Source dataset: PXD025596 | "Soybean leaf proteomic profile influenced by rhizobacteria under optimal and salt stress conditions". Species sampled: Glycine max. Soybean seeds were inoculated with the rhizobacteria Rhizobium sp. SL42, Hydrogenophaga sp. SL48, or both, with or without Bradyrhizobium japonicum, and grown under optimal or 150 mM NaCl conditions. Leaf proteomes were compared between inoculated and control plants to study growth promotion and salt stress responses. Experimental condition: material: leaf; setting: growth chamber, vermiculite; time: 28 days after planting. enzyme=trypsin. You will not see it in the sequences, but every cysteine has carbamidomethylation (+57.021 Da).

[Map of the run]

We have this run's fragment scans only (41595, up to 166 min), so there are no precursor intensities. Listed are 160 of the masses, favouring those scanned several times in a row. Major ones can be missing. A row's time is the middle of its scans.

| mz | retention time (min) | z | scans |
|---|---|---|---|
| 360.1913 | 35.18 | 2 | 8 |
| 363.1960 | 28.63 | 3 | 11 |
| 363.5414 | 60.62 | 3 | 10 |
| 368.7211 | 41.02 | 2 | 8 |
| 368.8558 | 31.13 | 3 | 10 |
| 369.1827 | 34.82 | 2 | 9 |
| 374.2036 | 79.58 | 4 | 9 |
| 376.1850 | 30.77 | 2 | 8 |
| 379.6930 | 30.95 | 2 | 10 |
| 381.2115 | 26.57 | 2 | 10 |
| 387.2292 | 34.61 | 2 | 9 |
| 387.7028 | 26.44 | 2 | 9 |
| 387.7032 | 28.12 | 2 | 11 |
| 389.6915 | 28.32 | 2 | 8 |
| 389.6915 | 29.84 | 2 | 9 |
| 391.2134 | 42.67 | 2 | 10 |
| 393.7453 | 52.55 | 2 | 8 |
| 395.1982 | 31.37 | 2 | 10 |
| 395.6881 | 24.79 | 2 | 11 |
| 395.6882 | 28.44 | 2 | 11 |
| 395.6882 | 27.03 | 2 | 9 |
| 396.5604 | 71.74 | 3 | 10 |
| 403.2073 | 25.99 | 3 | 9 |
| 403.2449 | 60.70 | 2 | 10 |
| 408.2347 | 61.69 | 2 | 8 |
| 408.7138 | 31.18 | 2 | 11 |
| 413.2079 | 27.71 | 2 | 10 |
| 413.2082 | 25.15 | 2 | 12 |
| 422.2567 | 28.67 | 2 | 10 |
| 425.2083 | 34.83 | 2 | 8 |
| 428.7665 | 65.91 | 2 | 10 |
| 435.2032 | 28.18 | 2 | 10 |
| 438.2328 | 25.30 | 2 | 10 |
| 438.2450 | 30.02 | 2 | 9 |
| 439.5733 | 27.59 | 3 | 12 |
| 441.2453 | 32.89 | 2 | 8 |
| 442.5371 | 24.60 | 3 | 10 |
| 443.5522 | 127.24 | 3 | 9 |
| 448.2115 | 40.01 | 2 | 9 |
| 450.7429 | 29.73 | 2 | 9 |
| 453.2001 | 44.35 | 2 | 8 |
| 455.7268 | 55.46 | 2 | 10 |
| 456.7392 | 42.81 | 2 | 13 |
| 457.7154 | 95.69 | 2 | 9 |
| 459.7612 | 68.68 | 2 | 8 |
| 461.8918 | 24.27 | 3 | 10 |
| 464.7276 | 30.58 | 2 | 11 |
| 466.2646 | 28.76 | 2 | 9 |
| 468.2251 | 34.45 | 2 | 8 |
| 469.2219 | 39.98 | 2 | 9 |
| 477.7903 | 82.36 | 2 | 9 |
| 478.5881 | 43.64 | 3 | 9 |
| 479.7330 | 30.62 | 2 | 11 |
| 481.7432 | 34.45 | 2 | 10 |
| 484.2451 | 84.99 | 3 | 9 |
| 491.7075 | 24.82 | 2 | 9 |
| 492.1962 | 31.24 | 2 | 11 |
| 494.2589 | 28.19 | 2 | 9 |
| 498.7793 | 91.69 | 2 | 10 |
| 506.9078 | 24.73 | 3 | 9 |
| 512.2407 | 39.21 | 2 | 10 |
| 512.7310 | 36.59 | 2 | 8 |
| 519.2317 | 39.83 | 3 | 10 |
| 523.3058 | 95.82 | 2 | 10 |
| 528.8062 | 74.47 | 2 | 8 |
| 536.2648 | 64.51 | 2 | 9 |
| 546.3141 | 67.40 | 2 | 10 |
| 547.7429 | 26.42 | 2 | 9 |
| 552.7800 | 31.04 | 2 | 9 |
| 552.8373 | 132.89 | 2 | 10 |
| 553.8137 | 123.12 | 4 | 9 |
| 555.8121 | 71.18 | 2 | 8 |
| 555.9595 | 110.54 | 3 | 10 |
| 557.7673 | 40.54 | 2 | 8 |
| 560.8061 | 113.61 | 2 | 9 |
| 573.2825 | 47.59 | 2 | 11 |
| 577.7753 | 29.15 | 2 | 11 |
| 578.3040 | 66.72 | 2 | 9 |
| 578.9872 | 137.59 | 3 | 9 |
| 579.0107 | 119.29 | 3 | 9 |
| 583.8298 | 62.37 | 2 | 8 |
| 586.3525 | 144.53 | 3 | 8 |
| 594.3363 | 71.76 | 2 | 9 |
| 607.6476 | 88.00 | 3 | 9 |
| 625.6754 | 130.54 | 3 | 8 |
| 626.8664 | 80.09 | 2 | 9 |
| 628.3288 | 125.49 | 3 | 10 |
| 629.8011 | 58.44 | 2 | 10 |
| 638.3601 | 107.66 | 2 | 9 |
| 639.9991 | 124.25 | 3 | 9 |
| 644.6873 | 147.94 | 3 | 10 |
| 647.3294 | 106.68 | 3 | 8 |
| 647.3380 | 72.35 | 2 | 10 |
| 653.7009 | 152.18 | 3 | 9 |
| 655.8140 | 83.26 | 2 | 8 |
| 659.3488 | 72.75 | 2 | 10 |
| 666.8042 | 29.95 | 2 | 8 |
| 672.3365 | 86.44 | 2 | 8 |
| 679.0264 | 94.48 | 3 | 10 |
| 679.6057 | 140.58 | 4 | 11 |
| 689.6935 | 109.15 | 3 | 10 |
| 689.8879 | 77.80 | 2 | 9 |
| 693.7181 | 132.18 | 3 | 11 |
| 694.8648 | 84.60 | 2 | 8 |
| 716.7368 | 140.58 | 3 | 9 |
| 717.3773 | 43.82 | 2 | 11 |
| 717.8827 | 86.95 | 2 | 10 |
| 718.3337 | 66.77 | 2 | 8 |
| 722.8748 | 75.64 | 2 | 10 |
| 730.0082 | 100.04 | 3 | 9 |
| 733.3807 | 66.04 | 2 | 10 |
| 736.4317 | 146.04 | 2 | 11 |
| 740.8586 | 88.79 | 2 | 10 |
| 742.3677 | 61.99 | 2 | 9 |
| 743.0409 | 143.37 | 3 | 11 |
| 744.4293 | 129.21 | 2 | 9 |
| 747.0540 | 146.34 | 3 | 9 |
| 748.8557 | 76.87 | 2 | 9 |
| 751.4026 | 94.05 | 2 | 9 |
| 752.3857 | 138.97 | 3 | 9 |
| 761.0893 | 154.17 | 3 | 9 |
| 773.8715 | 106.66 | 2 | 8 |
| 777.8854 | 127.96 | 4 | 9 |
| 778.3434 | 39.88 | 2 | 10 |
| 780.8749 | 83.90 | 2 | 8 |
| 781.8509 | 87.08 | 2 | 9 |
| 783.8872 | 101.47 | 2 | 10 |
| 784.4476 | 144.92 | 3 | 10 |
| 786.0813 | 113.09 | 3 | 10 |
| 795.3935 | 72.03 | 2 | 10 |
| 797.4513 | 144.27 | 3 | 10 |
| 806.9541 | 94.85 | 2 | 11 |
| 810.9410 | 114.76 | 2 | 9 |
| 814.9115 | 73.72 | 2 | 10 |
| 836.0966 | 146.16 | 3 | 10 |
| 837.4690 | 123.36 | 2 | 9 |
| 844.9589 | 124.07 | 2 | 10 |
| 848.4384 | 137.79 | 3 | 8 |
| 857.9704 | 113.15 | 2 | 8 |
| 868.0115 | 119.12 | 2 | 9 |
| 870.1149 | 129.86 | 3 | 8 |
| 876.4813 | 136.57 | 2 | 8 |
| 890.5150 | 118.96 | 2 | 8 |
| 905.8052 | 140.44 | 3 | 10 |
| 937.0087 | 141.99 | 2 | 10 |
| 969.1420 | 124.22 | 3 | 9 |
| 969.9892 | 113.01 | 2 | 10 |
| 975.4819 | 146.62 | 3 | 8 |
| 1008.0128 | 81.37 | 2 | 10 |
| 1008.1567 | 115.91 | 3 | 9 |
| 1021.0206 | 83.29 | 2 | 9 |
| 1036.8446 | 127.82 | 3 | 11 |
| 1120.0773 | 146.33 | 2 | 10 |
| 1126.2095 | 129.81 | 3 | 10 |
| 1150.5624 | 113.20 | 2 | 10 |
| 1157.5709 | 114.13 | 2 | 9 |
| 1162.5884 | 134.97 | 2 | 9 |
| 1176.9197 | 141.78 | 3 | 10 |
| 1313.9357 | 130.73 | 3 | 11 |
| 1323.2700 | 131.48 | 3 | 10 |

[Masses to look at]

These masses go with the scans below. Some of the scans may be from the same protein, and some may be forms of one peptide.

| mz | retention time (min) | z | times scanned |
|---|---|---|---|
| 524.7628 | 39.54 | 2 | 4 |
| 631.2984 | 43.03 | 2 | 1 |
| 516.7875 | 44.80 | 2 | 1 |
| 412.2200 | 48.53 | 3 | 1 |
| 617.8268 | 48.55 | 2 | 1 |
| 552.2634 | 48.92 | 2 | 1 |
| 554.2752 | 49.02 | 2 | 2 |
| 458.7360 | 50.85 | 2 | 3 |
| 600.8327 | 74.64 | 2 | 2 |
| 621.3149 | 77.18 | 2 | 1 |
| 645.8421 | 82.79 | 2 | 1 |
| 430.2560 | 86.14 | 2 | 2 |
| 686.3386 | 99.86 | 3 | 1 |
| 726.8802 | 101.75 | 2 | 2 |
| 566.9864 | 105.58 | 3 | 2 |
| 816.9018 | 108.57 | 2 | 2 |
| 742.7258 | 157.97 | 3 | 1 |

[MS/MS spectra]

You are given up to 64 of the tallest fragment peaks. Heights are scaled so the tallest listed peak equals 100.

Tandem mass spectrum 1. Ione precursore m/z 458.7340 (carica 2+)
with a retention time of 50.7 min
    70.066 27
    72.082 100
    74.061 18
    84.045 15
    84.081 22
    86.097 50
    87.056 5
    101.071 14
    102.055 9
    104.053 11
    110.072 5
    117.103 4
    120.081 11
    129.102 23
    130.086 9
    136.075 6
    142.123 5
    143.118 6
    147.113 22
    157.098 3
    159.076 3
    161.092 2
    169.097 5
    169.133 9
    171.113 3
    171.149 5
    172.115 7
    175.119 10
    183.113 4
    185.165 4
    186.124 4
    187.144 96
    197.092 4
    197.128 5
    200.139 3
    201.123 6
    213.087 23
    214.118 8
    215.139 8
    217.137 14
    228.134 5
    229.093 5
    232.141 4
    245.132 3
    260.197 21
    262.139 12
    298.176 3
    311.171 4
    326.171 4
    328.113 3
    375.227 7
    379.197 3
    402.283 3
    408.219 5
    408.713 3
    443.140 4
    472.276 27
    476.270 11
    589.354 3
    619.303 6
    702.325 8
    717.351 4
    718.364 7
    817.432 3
Identified fragments: 147.113 -> y1, 260.197 -> y2, 375.227 -> y3, 472.276 -> y4, 702.325 -> y6, 215.139 -> b2, 129.102 -> y1-H2O, 130.086 -> y1-NH3, 197.128 -> b2-H2O, 74.061 -> a1, 187.144 -> a2, 213.087 -> DP internal, 326.171 -> PDI internal, 328.113 -> DDP internal, 443.140 -> DDPD internal, 70.066 -> Imm-P, 84.081 -> Imm-K-NH3, 86.097 -> Imm-L/I
Peptide matches:
#1 TIDDPDIK, 99%

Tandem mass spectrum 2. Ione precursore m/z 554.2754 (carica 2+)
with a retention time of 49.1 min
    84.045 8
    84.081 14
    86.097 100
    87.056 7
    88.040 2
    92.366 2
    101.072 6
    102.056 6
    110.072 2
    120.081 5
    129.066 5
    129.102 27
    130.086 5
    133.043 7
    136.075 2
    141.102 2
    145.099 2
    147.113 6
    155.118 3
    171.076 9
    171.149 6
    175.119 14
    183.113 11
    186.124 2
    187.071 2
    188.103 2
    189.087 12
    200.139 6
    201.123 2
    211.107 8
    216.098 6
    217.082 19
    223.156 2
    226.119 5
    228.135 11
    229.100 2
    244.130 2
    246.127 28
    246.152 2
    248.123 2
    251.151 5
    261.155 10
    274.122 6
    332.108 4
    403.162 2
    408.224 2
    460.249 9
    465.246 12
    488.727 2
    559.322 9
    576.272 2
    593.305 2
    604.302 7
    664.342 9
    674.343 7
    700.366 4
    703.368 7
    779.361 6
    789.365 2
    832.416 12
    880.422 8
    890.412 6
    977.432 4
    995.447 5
Identified fragments: 147.113 -> y1, 261.155 -> y2, 408.224 -> y3, 465.246 -> y4, 593.305 -> y5, 664.342 -> y6, 779.361 -> y7, 880.422 -> y8, 228.135 -> b2, 129.102 -> y1-H2O, 130.086 -> y1-NH3, 244.130 -> y2-NH3, 576.272 -> y5-NH3, 977.432 -> y9-NH3, 488.727 -> y9-H2O++, 211.107 -> b2-NH3, 200.139 -> a2, 84.045 -> Imm-Q-NH3, 84.081 -> Imm-K-NH3, 86.097 -> Imm-L/I, 87.056 -> Imm-N, 88.040 -> Imm-D, 101.072 -> Imm-Q, 120.081 -> Imm-F
Peptide matches:
#1 INTDAQGFNK, 99%

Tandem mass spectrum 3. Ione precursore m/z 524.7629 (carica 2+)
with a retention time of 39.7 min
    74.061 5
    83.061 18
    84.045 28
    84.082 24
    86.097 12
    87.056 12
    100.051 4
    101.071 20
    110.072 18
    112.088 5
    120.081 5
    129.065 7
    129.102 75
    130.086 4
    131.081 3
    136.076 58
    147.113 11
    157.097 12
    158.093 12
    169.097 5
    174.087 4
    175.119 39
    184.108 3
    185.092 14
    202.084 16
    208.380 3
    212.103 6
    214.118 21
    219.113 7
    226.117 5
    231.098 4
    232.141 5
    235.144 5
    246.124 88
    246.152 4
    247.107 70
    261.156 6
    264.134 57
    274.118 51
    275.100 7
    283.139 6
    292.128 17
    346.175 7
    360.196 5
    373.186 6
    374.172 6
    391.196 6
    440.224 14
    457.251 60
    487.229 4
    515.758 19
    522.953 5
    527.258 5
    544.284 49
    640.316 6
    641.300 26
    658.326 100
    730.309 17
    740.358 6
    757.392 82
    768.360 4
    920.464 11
Identified fragments: 175.119 -> y1, 246.152 -> y2, 360.196 -> y3, 457.251 -> y4, 544.284 -> y5, 658.326 -> y6, 757.392 -> y7, 920.464 -> y8, 292.128 -> b2, 391.196 -> b3, 158.093 -> y1-NH3, 440.224 -> y4-NH3, 527.258 -> y5-NH3, 640.316 -> y6-H2O, 641.300 -> y6-NH3, 740.358 -> y7-NH3, 274.118 -> b2-H2O, 275.100 -> b2-NH3, 373.186 -> b3-H2O, 374.172 -> b3-NH3, 487.229 -> b4-H2O, 101.071 -> a1, 264.134 -> a2, 515.758 -> prec-H2O++, 157.097 -> SP-CO internal, 184.108 -> PN-CO internal, 185.092 -> SP internal, 212.103 -> PN internal, 214.118 -> VN internal, 283.139 -> PNA internal, 84.045 -> Imm-Q-NH3, 87.056 -> Imm-N, 112.088 -> Imm-R-NH3, 136.076 -> Imm-Y
Peptide matches:
#1 QYVNSPNAR, 99%

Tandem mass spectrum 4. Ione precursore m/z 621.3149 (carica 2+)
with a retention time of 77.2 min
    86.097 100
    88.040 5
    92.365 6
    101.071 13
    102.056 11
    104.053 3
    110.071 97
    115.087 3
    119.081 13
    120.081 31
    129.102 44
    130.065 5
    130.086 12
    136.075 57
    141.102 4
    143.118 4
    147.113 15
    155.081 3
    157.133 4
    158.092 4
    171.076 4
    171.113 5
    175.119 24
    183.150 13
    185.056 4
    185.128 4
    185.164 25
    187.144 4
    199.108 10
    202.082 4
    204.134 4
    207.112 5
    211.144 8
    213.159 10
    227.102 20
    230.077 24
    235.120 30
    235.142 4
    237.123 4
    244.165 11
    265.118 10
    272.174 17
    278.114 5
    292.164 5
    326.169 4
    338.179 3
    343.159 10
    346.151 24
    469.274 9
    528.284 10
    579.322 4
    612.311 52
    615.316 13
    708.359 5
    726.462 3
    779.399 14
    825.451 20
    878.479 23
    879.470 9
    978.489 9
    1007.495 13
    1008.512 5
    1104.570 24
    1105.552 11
Identified fragments: 175.119 -> y1, 579.322 -> y5, 708.359 -> y6, 779.399 -> y7, 878.479 -> y8, 1104.570 -> y10, 235.120 -> b2, 158.092 -> y1-NH3, 346.151 -> b3-H2O, 612.311 -> prec-H2O++, 143.118 -> VA-CO internal, 171.113 -> VA internal, 199.108 -> PE-CO internal, 227.102 -> PE internal, 326.169 -> PEV internal, 86.097 -> Imm-L/I, 102.056 -> Imm-E, 110.071 -> Imm-H, 120.081 -> Imm-F
Peptide matches:
#1 HPEVAEFLGSR, 99%

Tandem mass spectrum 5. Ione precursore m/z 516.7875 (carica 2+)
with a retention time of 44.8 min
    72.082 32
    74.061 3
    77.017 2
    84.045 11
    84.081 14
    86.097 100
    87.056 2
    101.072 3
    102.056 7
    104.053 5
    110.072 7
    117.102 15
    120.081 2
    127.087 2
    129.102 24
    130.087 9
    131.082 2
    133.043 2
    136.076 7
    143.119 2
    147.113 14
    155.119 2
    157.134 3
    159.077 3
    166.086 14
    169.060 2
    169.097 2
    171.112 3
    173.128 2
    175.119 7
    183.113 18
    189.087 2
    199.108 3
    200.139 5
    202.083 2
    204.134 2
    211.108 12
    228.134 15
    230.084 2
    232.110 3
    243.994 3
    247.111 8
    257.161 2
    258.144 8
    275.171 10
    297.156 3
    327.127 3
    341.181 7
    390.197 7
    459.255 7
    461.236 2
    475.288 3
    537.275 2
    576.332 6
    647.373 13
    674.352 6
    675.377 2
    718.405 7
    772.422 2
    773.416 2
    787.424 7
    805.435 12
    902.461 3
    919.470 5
Identified fragments: 147.113 -> y1, 275.171 -> y2, 475.288 -> y4, 576.332 -> y5, 647.373 -> y6, 718.405 -> y7, 805.435 -> y8, 919.470 -> y9, 228.134 -> b2, 129.102 -> y1-H2O, 130.087 -> y1-NH3, 257.161 -> y2-H2O, 258.144 -> y2-NH3, 787.424 -> y8-H2O, 902.461 -> y9-NH3, 211.108 -> b2-NH3, 297.156 -> b3-H2O, 200.139 -> a2, 131.082 -> SA-CO internal, 159.077 -> SA internal, 189.087 -> TS internal, 202.083 -> NS internal, 74.061 -> Imm-T, 84.045 -> Imm-Q-NH3, 84.081 -> Imm-K-NH3, 86.097 -> Imm-L/I, 87.056 -> Imm-N, 101.072 -> Imm-Q
Peptide matches:
#1 LNSAATSLQK, 99%

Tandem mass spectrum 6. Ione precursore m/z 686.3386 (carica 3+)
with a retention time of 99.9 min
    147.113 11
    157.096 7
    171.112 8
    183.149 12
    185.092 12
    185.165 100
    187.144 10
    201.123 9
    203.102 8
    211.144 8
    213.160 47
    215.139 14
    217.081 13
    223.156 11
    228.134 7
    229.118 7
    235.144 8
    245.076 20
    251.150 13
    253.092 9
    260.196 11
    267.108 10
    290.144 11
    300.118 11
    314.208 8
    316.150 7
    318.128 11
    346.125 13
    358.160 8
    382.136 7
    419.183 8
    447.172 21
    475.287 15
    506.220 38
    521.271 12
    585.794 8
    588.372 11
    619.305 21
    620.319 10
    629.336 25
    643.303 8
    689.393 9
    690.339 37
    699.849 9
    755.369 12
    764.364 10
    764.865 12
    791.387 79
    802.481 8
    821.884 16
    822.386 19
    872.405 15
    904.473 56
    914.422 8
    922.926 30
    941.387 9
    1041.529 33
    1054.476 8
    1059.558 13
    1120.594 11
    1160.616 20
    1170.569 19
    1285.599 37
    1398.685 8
Identified fragments: 290.144 -> y2, 419.183 -> y3, 506.220 -> y4, 619.305 -> y5, 690.339 -> y6, 791.387 -> y7, 904.473 -> y8, 1041.529 -> y9, 521.271 -> y9++, 1170.569 -> y10, 585.794 -> y10++, 1285.599 -> y11, 643.303 -> y11++, 1398.685 -> y12, 699.849 -> y12++, 764.364 -> y13++, 821.884 -> y14++, 872.405 -> y15++, 922.926 -> y16++, 213.160 -> b2, 314.208 -> b3, 755.369 -> y13-H2O++, 914.422 -> y16-NH3++, 185.165 -> a2, 185.092 -> TT-H2O internal, 187.144 -> LT-CO internal, 201.123 -> IS internal, 203.102 -> TT internal, 215.139 -> LT internal, 217.081 -> TD internal, 223.156 -> HL-CO internal, 229.118 -> ID internal, 245.076 -> DE internal, 251.150 -> HL internal, 267.108 -> EH internal, 300.118 -> TTD-H2O internal, 318.128 -> TTD internal, 346.125 -> TDE internal, 358.160 -> DEI internal, 382.136 -> DEH internal, 447.172 -> TTDE internal, 764.865 -> y13++ iso1, 822.386 -> y14++ iso1
Peptide matches:
#1 VLTTDEIDEHLTAISERD, 99%

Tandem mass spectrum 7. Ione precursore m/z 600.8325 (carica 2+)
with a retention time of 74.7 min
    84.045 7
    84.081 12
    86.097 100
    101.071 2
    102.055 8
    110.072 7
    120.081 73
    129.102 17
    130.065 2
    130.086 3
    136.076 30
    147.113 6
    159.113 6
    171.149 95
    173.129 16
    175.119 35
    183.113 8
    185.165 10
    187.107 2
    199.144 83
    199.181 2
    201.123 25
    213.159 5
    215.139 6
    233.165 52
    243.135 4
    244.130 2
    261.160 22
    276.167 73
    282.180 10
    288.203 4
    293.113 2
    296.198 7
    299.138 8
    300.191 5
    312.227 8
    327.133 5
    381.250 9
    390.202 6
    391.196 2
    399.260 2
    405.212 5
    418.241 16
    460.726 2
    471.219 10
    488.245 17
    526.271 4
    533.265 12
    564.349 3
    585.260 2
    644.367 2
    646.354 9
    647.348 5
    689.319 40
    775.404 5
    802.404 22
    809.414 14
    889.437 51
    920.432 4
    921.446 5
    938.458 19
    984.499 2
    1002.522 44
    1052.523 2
Identified fragments: 175.119 -> y1, 276.167 -> y2, 391.196 -> y3, 488.245 -> y4, 689.319 -> y6, 802.404 -> y7, 889.437 -> y8, 1002.522 -> y9, 199.144 -> b2, 312.227 -> b3, 399.260 -> b4, 471.219 -> y4-NH3, 585.260 -> y5-NH3, 381.250 -> b4-H2O, 171.149 -> a2, 173.129 -> LS-CO internal, 183.113 -> LS-H2O internal, 185.165 -> VL-CO internal, 201.123 -> LS internal, 213.159 -> VL internal, 282.180 -> VLS-H2O internal, 300.191 -> VLS internal, 86.097 -> Imm-L/I
Peptide matches:
#1 VVLSLSNPDTR, 99%
Probably mixed in: FLEYLDKDR (2+, m/z 599.81): 261.160 -> b2, 390.202 -> b3, 418.241 -> y3, 533.265 -> y4, 646.354 -> y5, 809.414 -> y6, 938.458 -> y7

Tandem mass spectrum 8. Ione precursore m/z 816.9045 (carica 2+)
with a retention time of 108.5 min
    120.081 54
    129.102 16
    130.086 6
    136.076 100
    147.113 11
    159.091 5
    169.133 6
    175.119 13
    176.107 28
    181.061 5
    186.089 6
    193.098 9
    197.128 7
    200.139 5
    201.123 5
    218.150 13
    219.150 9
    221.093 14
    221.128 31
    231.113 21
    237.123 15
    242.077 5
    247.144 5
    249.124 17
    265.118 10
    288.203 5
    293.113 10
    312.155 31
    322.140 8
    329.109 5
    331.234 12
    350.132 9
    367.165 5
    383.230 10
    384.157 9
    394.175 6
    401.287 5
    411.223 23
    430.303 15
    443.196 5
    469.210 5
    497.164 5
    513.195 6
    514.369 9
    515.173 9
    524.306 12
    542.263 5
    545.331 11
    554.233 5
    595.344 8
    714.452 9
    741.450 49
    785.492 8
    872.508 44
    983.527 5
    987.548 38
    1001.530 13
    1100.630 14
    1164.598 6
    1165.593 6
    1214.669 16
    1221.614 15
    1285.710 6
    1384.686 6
Identified fragments: 147.113 -> y1, 218.150 -> y2, 331.234 -> y3, 430.303 -> y4, 545.331 -> y5, 741.450 -> y7, 1001.530 -> y9, 1164.598 -> y10, 1221.614 -> y11, 1384.686 -> y12, 249.124 -> b2, 469.210 -> b4, 129.102 -> y1-H2O, 130.086 -> y1-NH3, 200.139 -> y2-H2O, 201.123 -> y2-NH3, 983.527 -> y9-H2O, 231.113 -> b2-H2O, 394.175 -> b3-H2O, 221.128 -> a2, 169.133 -> PV-CO internal, 193.098 -> YG-CO internal, 197.128 -> PV internal, 221.093 -> YG internal, 237.123 -> TY-CO internal, 265.118 -> TY internal, 293.113 -> YE internal, 312.155 -> PVD internal, 322.140 -> TYG internal, 350.132 -> GYE internal, 384.157 -> YGY internal, 411.223 -> PVDV internal, 443.196 -> MPVD internal, 513.195 -> YGYE internal, 524.306 -> PVDVL internal, 595.344 -> PVDVLA internal, 120.081 -> Imm-F, 136.076 -> Imm-Y, 1165.593 -> y10 iso1
Peptide matches:
#1 FTYGYEMPVDVLAK, 99%
Probably mixed in: GSDSANLDSAAELLIR (2+, m/z 816.41): 175.119 -> y1, 288.203 -> y2, 401.287 -> y3, 514.369 -> y4, 714.452 -> y6, 785.492 -> y7, 987.548 -> y9, 1100.630 -> y10, 1214.669 -> y11, 1285.710 -> y12

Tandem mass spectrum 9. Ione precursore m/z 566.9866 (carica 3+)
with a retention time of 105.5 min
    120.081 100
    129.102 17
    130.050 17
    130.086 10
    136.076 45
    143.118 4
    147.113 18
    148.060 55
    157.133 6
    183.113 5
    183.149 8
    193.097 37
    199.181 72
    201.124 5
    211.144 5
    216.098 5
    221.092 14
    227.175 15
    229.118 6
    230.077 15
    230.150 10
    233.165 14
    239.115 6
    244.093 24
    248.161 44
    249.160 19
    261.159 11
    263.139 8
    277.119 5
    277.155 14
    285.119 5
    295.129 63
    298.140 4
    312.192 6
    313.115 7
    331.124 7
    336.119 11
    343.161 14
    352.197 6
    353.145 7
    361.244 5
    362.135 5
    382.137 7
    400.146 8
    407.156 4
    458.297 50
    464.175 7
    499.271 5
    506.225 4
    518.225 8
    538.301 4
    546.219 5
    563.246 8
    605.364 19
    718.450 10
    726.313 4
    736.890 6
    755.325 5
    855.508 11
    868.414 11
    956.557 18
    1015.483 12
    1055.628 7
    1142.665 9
Identified fragments: 147.113 -> y1, 248.161 -> y2, 361.244 -> y3, 458.297 -> y4, 605.364 -> y5, 718.450 -> y6, 855.508 -> y7, 956.557 -> y8, 1055.628 -> y9, 1142.665 -> y10, 736.890 -> y13++, 227.175 -> b2, 129.102 -> y1-H2O, 130.086 -> y1-NH3, 230.150 -> y2-H2O, 199.181 -> a2, 183.113 -> VT-H2O internal, 183.149 -> PI-CO internal, 201.124 -> VT internal, 211.144 -> PI internal, 216.098 -> NT internal, 229.118 -> LD internal, 230.077 -> DN internal, 233.165 -> LF-CO internal, 239.115 -> TH internal, 261.159 -> LF internal, 312.192 -> PIT internal, 313.115 -> DNT-H2O internal, 331.124 -> DNT internal, 343.161 -> LDN internal, 352.197 -> THL internal, 120.081 -> Imm-F
Peptide matches:
#1 LLDNTSVTHLFPITK, 99%

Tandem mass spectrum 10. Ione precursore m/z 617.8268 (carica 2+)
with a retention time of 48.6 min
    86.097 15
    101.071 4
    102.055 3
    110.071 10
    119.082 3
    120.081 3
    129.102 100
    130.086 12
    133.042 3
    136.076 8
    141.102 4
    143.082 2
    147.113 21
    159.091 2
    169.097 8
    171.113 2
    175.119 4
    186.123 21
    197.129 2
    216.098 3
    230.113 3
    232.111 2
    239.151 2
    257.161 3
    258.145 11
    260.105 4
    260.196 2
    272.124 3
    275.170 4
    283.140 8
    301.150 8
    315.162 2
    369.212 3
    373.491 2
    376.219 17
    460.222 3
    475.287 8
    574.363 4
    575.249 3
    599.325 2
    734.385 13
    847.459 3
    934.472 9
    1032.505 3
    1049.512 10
Identified fragments: 147.113 -> y1, 275.170 -> y2, 376.219 -> y3, 475.287 -> y4, 574.363 -> y5, 734.385 -> y6, 847.459 -> y7, 1049.512 -> y9, 186.123 -> b2, 301.150 -> b3, 129.102 -> y1-H2O, 130.086 -> y1-NH3, 257.161 -> y2-H2O, 258.145 -> y2-NH3, 1032.505 -> y9-NH3, 169.097 -> b2-NH3, 283.140 -> b3-H2O, 230.113 -> TQ internal, 232.111 -> CV-CO internal, 260.105 -> CV internal, 460.222 -> SICV internal, 86.097 -> Imm-L/I, 101.071 -> Imm-Q, 133.042 -> Imm-C(cam)
Peptide matches:
#1 GKDSICVVTQK, 99%

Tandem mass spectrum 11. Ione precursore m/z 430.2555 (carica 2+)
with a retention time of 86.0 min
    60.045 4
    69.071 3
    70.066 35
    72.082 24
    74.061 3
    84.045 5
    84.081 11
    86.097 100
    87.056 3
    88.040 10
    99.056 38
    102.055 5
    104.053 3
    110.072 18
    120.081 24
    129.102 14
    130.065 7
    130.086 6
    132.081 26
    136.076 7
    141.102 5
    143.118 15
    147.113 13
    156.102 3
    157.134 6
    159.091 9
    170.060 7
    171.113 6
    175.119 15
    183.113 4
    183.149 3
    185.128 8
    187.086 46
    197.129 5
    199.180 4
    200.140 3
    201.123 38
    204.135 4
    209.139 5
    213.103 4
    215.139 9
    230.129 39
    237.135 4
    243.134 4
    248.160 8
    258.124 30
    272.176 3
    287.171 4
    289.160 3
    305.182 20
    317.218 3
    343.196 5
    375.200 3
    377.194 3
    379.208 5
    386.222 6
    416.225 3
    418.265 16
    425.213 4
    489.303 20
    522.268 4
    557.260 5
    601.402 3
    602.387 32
Identified fragments: 147.113 -> y1, 248.160 -> y2, 305.182 -> y3, 418.265 -> y4, 489.303 -> y5, 602.387 -> y6, 258.124 -> b2, 129.102 -> y1-H2O, 130.086 -> y1-NH3, 287.171 -> y3-H2O, 201.123 -> y4-NH3++, 386.222 -> y7-NH3++, 230.129 -> a2, 143.118 -> LG-CO internal, 157.134 -> LA-CO internal, 171.113 -> LG internal, 185.128 -> LA internal, 343.196 -> ALGT internal, 74.061 -> Imm-T, 84.081 -> Imm-K-NH3, 86.097 -> Imm-L/I, 159.091 -> Imm-W
Peptide matches:
#1 AWLALGTK, 99%

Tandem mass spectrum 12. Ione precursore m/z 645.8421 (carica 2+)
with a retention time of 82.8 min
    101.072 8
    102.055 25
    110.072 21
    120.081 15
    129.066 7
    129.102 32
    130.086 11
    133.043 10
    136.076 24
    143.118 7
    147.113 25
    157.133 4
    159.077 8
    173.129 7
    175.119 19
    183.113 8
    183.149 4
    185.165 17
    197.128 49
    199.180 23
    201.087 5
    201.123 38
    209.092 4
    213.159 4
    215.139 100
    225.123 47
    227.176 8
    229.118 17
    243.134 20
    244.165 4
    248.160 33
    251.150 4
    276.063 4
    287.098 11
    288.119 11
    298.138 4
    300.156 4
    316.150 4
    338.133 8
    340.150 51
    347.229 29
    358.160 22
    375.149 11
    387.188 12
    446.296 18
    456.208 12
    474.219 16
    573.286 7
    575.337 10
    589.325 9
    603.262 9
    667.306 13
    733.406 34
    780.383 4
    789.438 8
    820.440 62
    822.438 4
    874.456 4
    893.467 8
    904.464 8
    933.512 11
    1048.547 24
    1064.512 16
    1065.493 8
Identified fragments: 147.113 -> y1, 248.160 -> y2, 347.229 -> y3, 446.296 -> y4, 575.337 -> y5, 733.406 -> y7, 820.440 -> y8, 1048.547 -> y10, 243.134 -> b2, 358.160 -> b3, 129.102 -> y1-H2O, 130.086 -> y1-NH3, 225.123 -> b2-H2O, 340.150 -> b3-H2O, 102.055 -> a1, 215.139 -> a2, 159.077 -> SA internal, 173.129 -> LS-CO internal, 183.113 -> LS-H2O internal, 201.087 -> AE internal, 201.123 -> LS internal, 229.118 -> LD internal, 288.119 -> SAE internal, 298.138 -> DLS-H2O internal, 300.156 -> AEV internal, 316.150 -> DLS internal, 375.149 -> SSAE internal, 387.188 -> SAEV internal
Peptide matches:
#1 ELDLSSAEVVTK, 99%

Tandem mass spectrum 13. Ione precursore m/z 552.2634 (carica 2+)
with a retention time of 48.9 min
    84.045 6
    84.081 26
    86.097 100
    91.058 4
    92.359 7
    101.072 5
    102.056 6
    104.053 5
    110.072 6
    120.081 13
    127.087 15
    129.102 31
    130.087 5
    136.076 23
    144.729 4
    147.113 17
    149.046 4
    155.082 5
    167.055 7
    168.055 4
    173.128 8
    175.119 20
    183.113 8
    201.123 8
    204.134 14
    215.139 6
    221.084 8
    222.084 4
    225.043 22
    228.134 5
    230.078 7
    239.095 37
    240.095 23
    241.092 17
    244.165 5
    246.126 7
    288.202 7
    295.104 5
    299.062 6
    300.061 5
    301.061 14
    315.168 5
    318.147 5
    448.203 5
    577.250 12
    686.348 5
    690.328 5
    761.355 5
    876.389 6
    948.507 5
Identified fragments: 147.113 -> y1, 204.134 -> y2, 448.203 -> y4, 577.250 -> y5, 690.328 -> y6, 761.355 -> y7, 876.389 -> y8, 228.134 -> b2, 129.102 -> y1-H2O, 130.087 -> y1-NH3, 315.168 -> a3, 84.045 -> Imm-E-H2O, 84.081 -> Imm-K-NH3, 86.097 -> Imm-L/I, 102.056 -> Imm-E
Peptide matches:
#1 LNDAIEDEGK, 99%

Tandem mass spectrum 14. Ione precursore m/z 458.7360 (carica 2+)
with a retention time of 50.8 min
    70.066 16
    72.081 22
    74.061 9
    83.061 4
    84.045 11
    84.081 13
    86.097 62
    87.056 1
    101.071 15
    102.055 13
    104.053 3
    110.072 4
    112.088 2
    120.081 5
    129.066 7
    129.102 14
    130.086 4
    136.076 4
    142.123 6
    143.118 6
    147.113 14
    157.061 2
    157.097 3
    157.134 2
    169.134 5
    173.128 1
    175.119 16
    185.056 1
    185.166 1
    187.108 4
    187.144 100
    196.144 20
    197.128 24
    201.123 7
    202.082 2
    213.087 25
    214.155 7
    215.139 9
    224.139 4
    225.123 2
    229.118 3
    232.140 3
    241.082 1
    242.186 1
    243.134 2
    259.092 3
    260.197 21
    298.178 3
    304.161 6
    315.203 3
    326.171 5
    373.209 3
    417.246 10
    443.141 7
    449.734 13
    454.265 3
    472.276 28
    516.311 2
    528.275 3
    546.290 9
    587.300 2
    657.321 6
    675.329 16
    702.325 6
Same precursor as scan 1 and at about the same time. Recurring here: scan 1's b2, y1, y2, y4 and y6.
Identified fragments: 147.113 -> y1, 260.197 -> y2, 472.276 -> y4, 587.300 -> y5, 702.325 -> y6, 215.139 -> b2, 129.102 -> y1-H2O, 130.086 -> y1-NH3, 242.186 -> y2-H2O, 454.265 -> y4-H2O, 197.128 -> b2-H2O, 74.061 -> a1, 187.144 -> a2, 201.123 -> ID-CO internal, 213.087 -> DP internal, 229.118 -> ID internal, 326.171 -> PDI internal, 443.141 -> DDPD internal, 70.066 -> Imm-P, 84.081 -> Imm-K-NH3, 86.097 -> Imm-L/I
Peptide matches:
#1 TIDDPDIK, 99%

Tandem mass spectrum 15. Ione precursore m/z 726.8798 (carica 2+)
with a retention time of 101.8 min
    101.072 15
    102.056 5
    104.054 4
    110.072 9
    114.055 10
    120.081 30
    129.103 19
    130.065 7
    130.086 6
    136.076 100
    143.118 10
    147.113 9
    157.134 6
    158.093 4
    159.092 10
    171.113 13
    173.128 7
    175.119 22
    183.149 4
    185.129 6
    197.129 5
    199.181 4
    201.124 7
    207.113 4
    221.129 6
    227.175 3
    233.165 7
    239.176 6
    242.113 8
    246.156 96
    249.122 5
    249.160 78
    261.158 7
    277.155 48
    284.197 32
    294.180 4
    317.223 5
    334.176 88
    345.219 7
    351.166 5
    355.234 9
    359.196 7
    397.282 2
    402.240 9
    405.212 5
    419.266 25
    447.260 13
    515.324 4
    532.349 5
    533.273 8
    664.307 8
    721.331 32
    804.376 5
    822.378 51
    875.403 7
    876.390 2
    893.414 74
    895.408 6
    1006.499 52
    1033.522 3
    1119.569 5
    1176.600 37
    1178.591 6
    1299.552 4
Identified fragments: 175.119 -> y1, 246.156 -> y2, 533.273 -> y5, 664.307 -> y6, 721.331 -> y7, 822.378 -> y8, 893.414 -> y9, 1006.499 -> y10, 1176.600 -> y12, 277.155 -> b2, 334.176 -> b3, 447.260 -> b4, 158.093 -> y1-NH3, 875.403 -> y9-H2O, 876.390 -> y9-NH3, 249.160 -> a2, 419.266 -> a4, 143.118 -> LG-CO internal, 157.134 -> LA-CO internal, 171.113 -> LG internal, 185.129 -> LA internal, 199.181 -> LL-CO internal, 227.175 -> LL internal, 284.197 -> LGL internal, 355.234 -> GLLA internal, 397.282 -> LGLL internal, 104.054 -> Imm-M, 136.076 -> Imm-Y
Peptide matches:
#1 YLGLLATGMTADAR, 99%

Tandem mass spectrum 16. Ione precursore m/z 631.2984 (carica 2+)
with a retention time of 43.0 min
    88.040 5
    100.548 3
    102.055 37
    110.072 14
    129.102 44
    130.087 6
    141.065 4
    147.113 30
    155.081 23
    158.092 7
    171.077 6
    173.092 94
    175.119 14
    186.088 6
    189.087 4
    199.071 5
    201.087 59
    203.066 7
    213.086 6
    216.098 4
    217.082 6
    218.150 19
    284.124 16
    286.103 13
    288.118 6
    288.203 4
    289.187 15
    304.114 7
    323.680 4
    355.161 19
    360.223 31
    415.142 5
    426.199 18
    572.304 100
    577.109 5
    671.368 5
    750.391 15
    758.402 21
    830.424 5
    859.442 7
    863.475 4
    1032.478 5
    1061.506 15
Identified fragments: 147.113 -> y1, 218.150 -> y2, 289.187 -> y3, 360.223 -> y4, 572.304 -> y6, 671.368 -> y7, 758.402 -> y8, 859.442 -> y9, 1061.506 -> y11, 201.087 -> b2, 288.118 -> b3, 129.102 -> y1-H2O, 130.087 -> y1-NH3, 173.092 -> a2, 171.077 -> TS-H2O internal, 189.087 -> TS internal, 199.071 -> ES-H2O internal, 203.066 -> SD internal, 213.086 -> PD internal, 217.082 -> ES internal, 284.124 -> PDA internal, 286.103 -> SDT-H2O internal, 304.114 -> SDT internal, 355.161 -> PDAA internal, 426.199 -> PDAAA internal, 88.040 -> Imm-D, 102.055 -> Imm-E
Peptide matches:
#1 AESDTSVPDAAAK, 99%

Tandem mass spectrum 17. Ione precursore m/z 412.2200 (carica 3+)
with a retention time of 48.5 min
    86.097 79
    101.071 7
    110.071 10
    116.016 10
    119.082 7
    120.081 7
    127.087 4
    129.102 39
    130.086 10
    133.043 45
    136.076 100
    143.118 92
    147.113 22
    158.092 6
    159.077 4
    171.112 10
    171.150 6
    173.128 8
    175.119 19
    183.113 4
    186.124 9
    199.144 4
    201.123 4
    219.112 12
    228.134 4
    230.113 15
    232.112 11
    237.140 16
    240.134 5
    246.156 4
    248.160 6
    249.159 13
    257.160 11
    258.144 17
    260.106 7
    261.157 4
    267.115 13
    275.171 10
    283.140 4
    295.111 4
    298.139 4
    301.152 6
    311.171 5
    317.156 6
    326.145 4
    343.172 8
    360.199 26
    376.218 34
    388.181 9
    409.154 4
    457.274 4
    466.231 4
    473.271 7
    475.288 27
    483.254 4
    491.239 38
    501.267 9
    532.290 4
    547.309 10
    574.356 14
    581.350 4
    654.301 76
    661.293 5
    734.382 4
Same neutral mass as scan 10, in a different charge state and at about the same time. Shared peaks include scan 10's b2, b3, y1, y2, y3, y4, y5 and y6.
Identified fragments: 147.113 -> y1, 275.171 -> y2, 376.218 -> y3, 475.288 -> y4, 574.356 -> y5, 734.382 -> y6, 186.124 -> b2, 301.152 -> b3, 388.181 -> b4, 501.267 -> b5, 661.293 -> b6, 129.102 -> y1-H2O, 130.086 -> y1-NH3, 257.160 -> y2-H2O, 258.144 -> y2-NH3, 457.274 -> y4-H2O, 283.140 -> b3-H2O, 483.254 -> b5-H2O, 473.271 -> a5, 86.097 -> Imm-L/I, 101.071 -> Imm-Q, 133.043 -> Imm-C(cam)
Peptide matches:
#1 GKDSICVVTQK, 99%

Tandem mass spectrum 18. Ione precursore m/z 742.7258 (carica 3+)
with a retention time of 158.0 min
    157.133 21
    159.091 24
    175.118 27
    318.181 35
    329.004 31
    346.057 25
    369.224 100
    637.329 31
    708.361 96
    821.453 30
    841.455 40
Identified fragments: 175.118 -> y1, 637.329 -> y5, 708.361 -> y6, 821.453 -> y7, 318.181 -> b3
Peptide matches:
#1 GIFAGNIFDLGATQLAEVFSR, 90%

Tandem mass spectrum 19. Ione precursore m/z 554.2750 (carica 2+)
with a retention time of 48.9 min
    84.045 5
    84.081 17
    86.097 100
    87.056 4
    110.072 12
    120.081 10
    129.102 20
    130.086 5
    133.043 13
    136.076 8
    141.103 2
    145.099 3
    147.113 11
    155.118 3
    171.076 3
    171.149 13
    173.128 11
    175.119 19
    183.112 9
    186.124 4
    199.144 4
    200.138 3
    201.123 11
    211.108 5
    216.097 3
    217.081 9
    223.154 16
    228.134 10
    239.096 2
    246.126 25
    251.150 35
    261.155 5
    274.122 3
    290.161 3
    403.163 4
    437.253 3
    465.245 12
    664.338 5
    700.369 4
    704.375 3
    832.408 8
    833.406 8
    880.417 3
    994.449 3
The same precursor as scan 2 and at about the same time. The peaks in common include scan 2's b2, y1, y2, y4, y6 and y8.
Identified fragments: 147.113 -> y1, 261.155 -> y2, 465.245 -> y4, 664.338 -> y6, 880.417 -> y8, 994.449 -> y9, 228.134 -> b2, 129.102 -> y1-H2O, 130.086 -> y1-NH3, 211.108 -> b2-NH3, 200.138 -> a2, 84.045 -> Imm-Q-NH3, 84.081 -> Imm-K-NH3, 86.097 -> Imm-L/I, 87.056 -> Imm-N, 120.081 -> Imm-F
Peptide matches:
#1 INTDAQGFNK, 99%

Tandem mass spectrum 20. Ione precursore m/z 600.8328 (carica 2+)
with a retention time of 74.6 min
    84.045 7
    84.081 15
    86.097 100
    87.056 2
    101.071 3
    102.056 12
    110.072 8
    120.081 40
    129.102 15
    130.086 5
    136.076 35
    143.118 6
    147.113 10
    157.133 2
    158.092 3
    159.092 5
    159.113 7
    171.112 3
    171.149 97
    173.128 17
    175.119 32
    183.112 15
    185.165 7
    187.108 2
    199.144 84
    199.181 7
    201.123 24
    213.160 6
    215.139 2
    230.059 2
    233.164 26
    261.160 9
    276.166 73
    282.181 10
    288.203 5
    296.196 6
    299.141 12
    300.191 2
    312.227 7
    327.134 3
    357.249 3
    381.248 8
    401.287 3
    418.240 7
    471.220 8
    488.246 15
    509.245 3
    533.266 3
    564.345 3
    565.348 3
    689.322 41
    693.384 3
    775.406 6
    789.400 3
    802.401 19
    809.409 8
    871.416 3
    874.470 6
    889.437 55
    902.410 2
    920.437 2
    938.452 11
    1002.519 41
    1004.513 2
Same precursor as scan 7 and at about the same time. The peaks in common include scan 7's b3, y1, y2, y4, y6, y7, y8 and y9.
Identified fragments: 175.119 -> y1, 276.166 -> y2, 488.246 -> y4, 689.322 -> y6, 802.401 -> y7, 889.437 -> y8, 1002.519 -> y9, 199.144 -> b2, 312.227 -> b3, 158.092 -> y1-NH3, 471.220 -> y4-NH3, 381.248 -> b4-H2O, 171.149 -> a2, 173.128 -> LS-CO internal, 183.112 -> LS-H2O internal, 185.165 -> VL-CO internal, 201.123 -> LS internal, 213.160 -> VL internal, 282.181 -> VLS-H2O internal, 300.191 -> VLS internal, 86.097 -> Imm-L/I, 87.056 -> Imm-N
Peptide matches:
#1 VVLSLSNPDTR, 99%

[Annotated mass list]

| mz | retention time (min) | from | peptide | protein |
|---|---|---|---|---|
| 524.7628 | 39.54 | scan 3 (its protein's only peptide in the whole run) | QYVNSPNAR | Bifunctional inhibitor/plant lipid transfer protein/seed storage helical domain-containing protein (C6SZ93) (rests on one peptide) |
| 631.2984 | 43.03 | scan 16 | AESDTSVPDAAAK | a variant or close relative of Damage-control phosphatase ARMT1-like metal-binding domain-containing protein (K7N4U8) |
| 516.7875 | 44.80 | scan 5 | LNSAATSLQK | GDSL esterase/lipase APG (I1KV03) |
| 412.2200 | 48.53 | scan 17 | GKDSICVVTQK | a variant or close relative of PAA1 |
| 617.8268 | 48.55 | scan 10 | GKDSICVVTQK | a variant or close relative of PAA1 |
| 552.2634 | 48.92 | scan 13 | LNDAIEDEGK | Damage-control phosphatase ARMT1-like metal-binding domain-containing protein (K7N4U8) |
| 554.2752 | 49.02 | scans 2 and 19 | INTDAQGFNK | GDSL esterase/lipase APG (I1KV03) |
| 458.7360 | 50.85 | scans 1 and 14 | TIDDPDIK | ERBB-3 BINDING PROTEIN 1 (A0A0R4J3P8) |
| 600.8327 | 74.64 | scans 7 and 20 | VVLSLSNPDTR | ERBB-3 BINDING PROTEIN 1 (A0A0R4J3P8) |
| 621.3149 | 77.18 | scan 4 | HPEVAEFLGSR | Damage-control phosphatase ARMT1-like metal-binding domain-containing protein (K7N4U8) |
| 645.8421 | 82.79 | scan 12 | ELDLSSAEVVTK | ERBB-3 BINDING PROTEIN 1 (A0A0R4J3P8) |
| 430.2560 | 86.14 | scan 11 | AWLALGTK | ERBB-3 BINDING PROTEIN 1 (A0A0R4J3P8) |
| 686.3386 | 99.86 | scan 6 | VLTTDEIDEHLTAISERD | PAA1 |
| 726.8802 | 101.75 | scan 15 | YLGLLATGMTADAR | PAA1 |
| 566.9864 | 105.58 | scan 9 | LLDNTSVTHLFPITK | PAA1 |
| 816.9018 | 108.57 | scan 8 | FTYGYEMPVDVLAK | PAA1 |
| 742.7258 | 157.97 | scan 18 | GIFAGNIFDLGATQLAEVFSR | Damage-control phosphatase ARMT1-like metal-binding domain-containing protein (K7N4U8) |

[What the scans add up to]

- Scans 1, 7, 11, 12, 14 and 20: 4 peptides of ERBB-3 BINDING PROTEIN 1 (LOC100787986, A0A0R4J3P8). These scans cover residues 10-21, 198-208 and 342-357 of its 394 residues.
- Scans 2, 5 and 19: 2 peptides of GDSL esterase/lipase APG (LOC100793645, I1KV03). These scans cover residues 254-263 and 265-274 of its 365 residues.
- Scans 4, 13, 16 and 18: 4 peptides of Damage-control phosphatase ARMT1-like metal-binding domain-containing protein (LOC100789699, K7N4U8) or of its close relatives.
- Scans 6, 8, 9, 10, 15 and 17: 5 peptides of Proteasome subunit alpha type-6 (PAA1, O48551) or of its close relatives.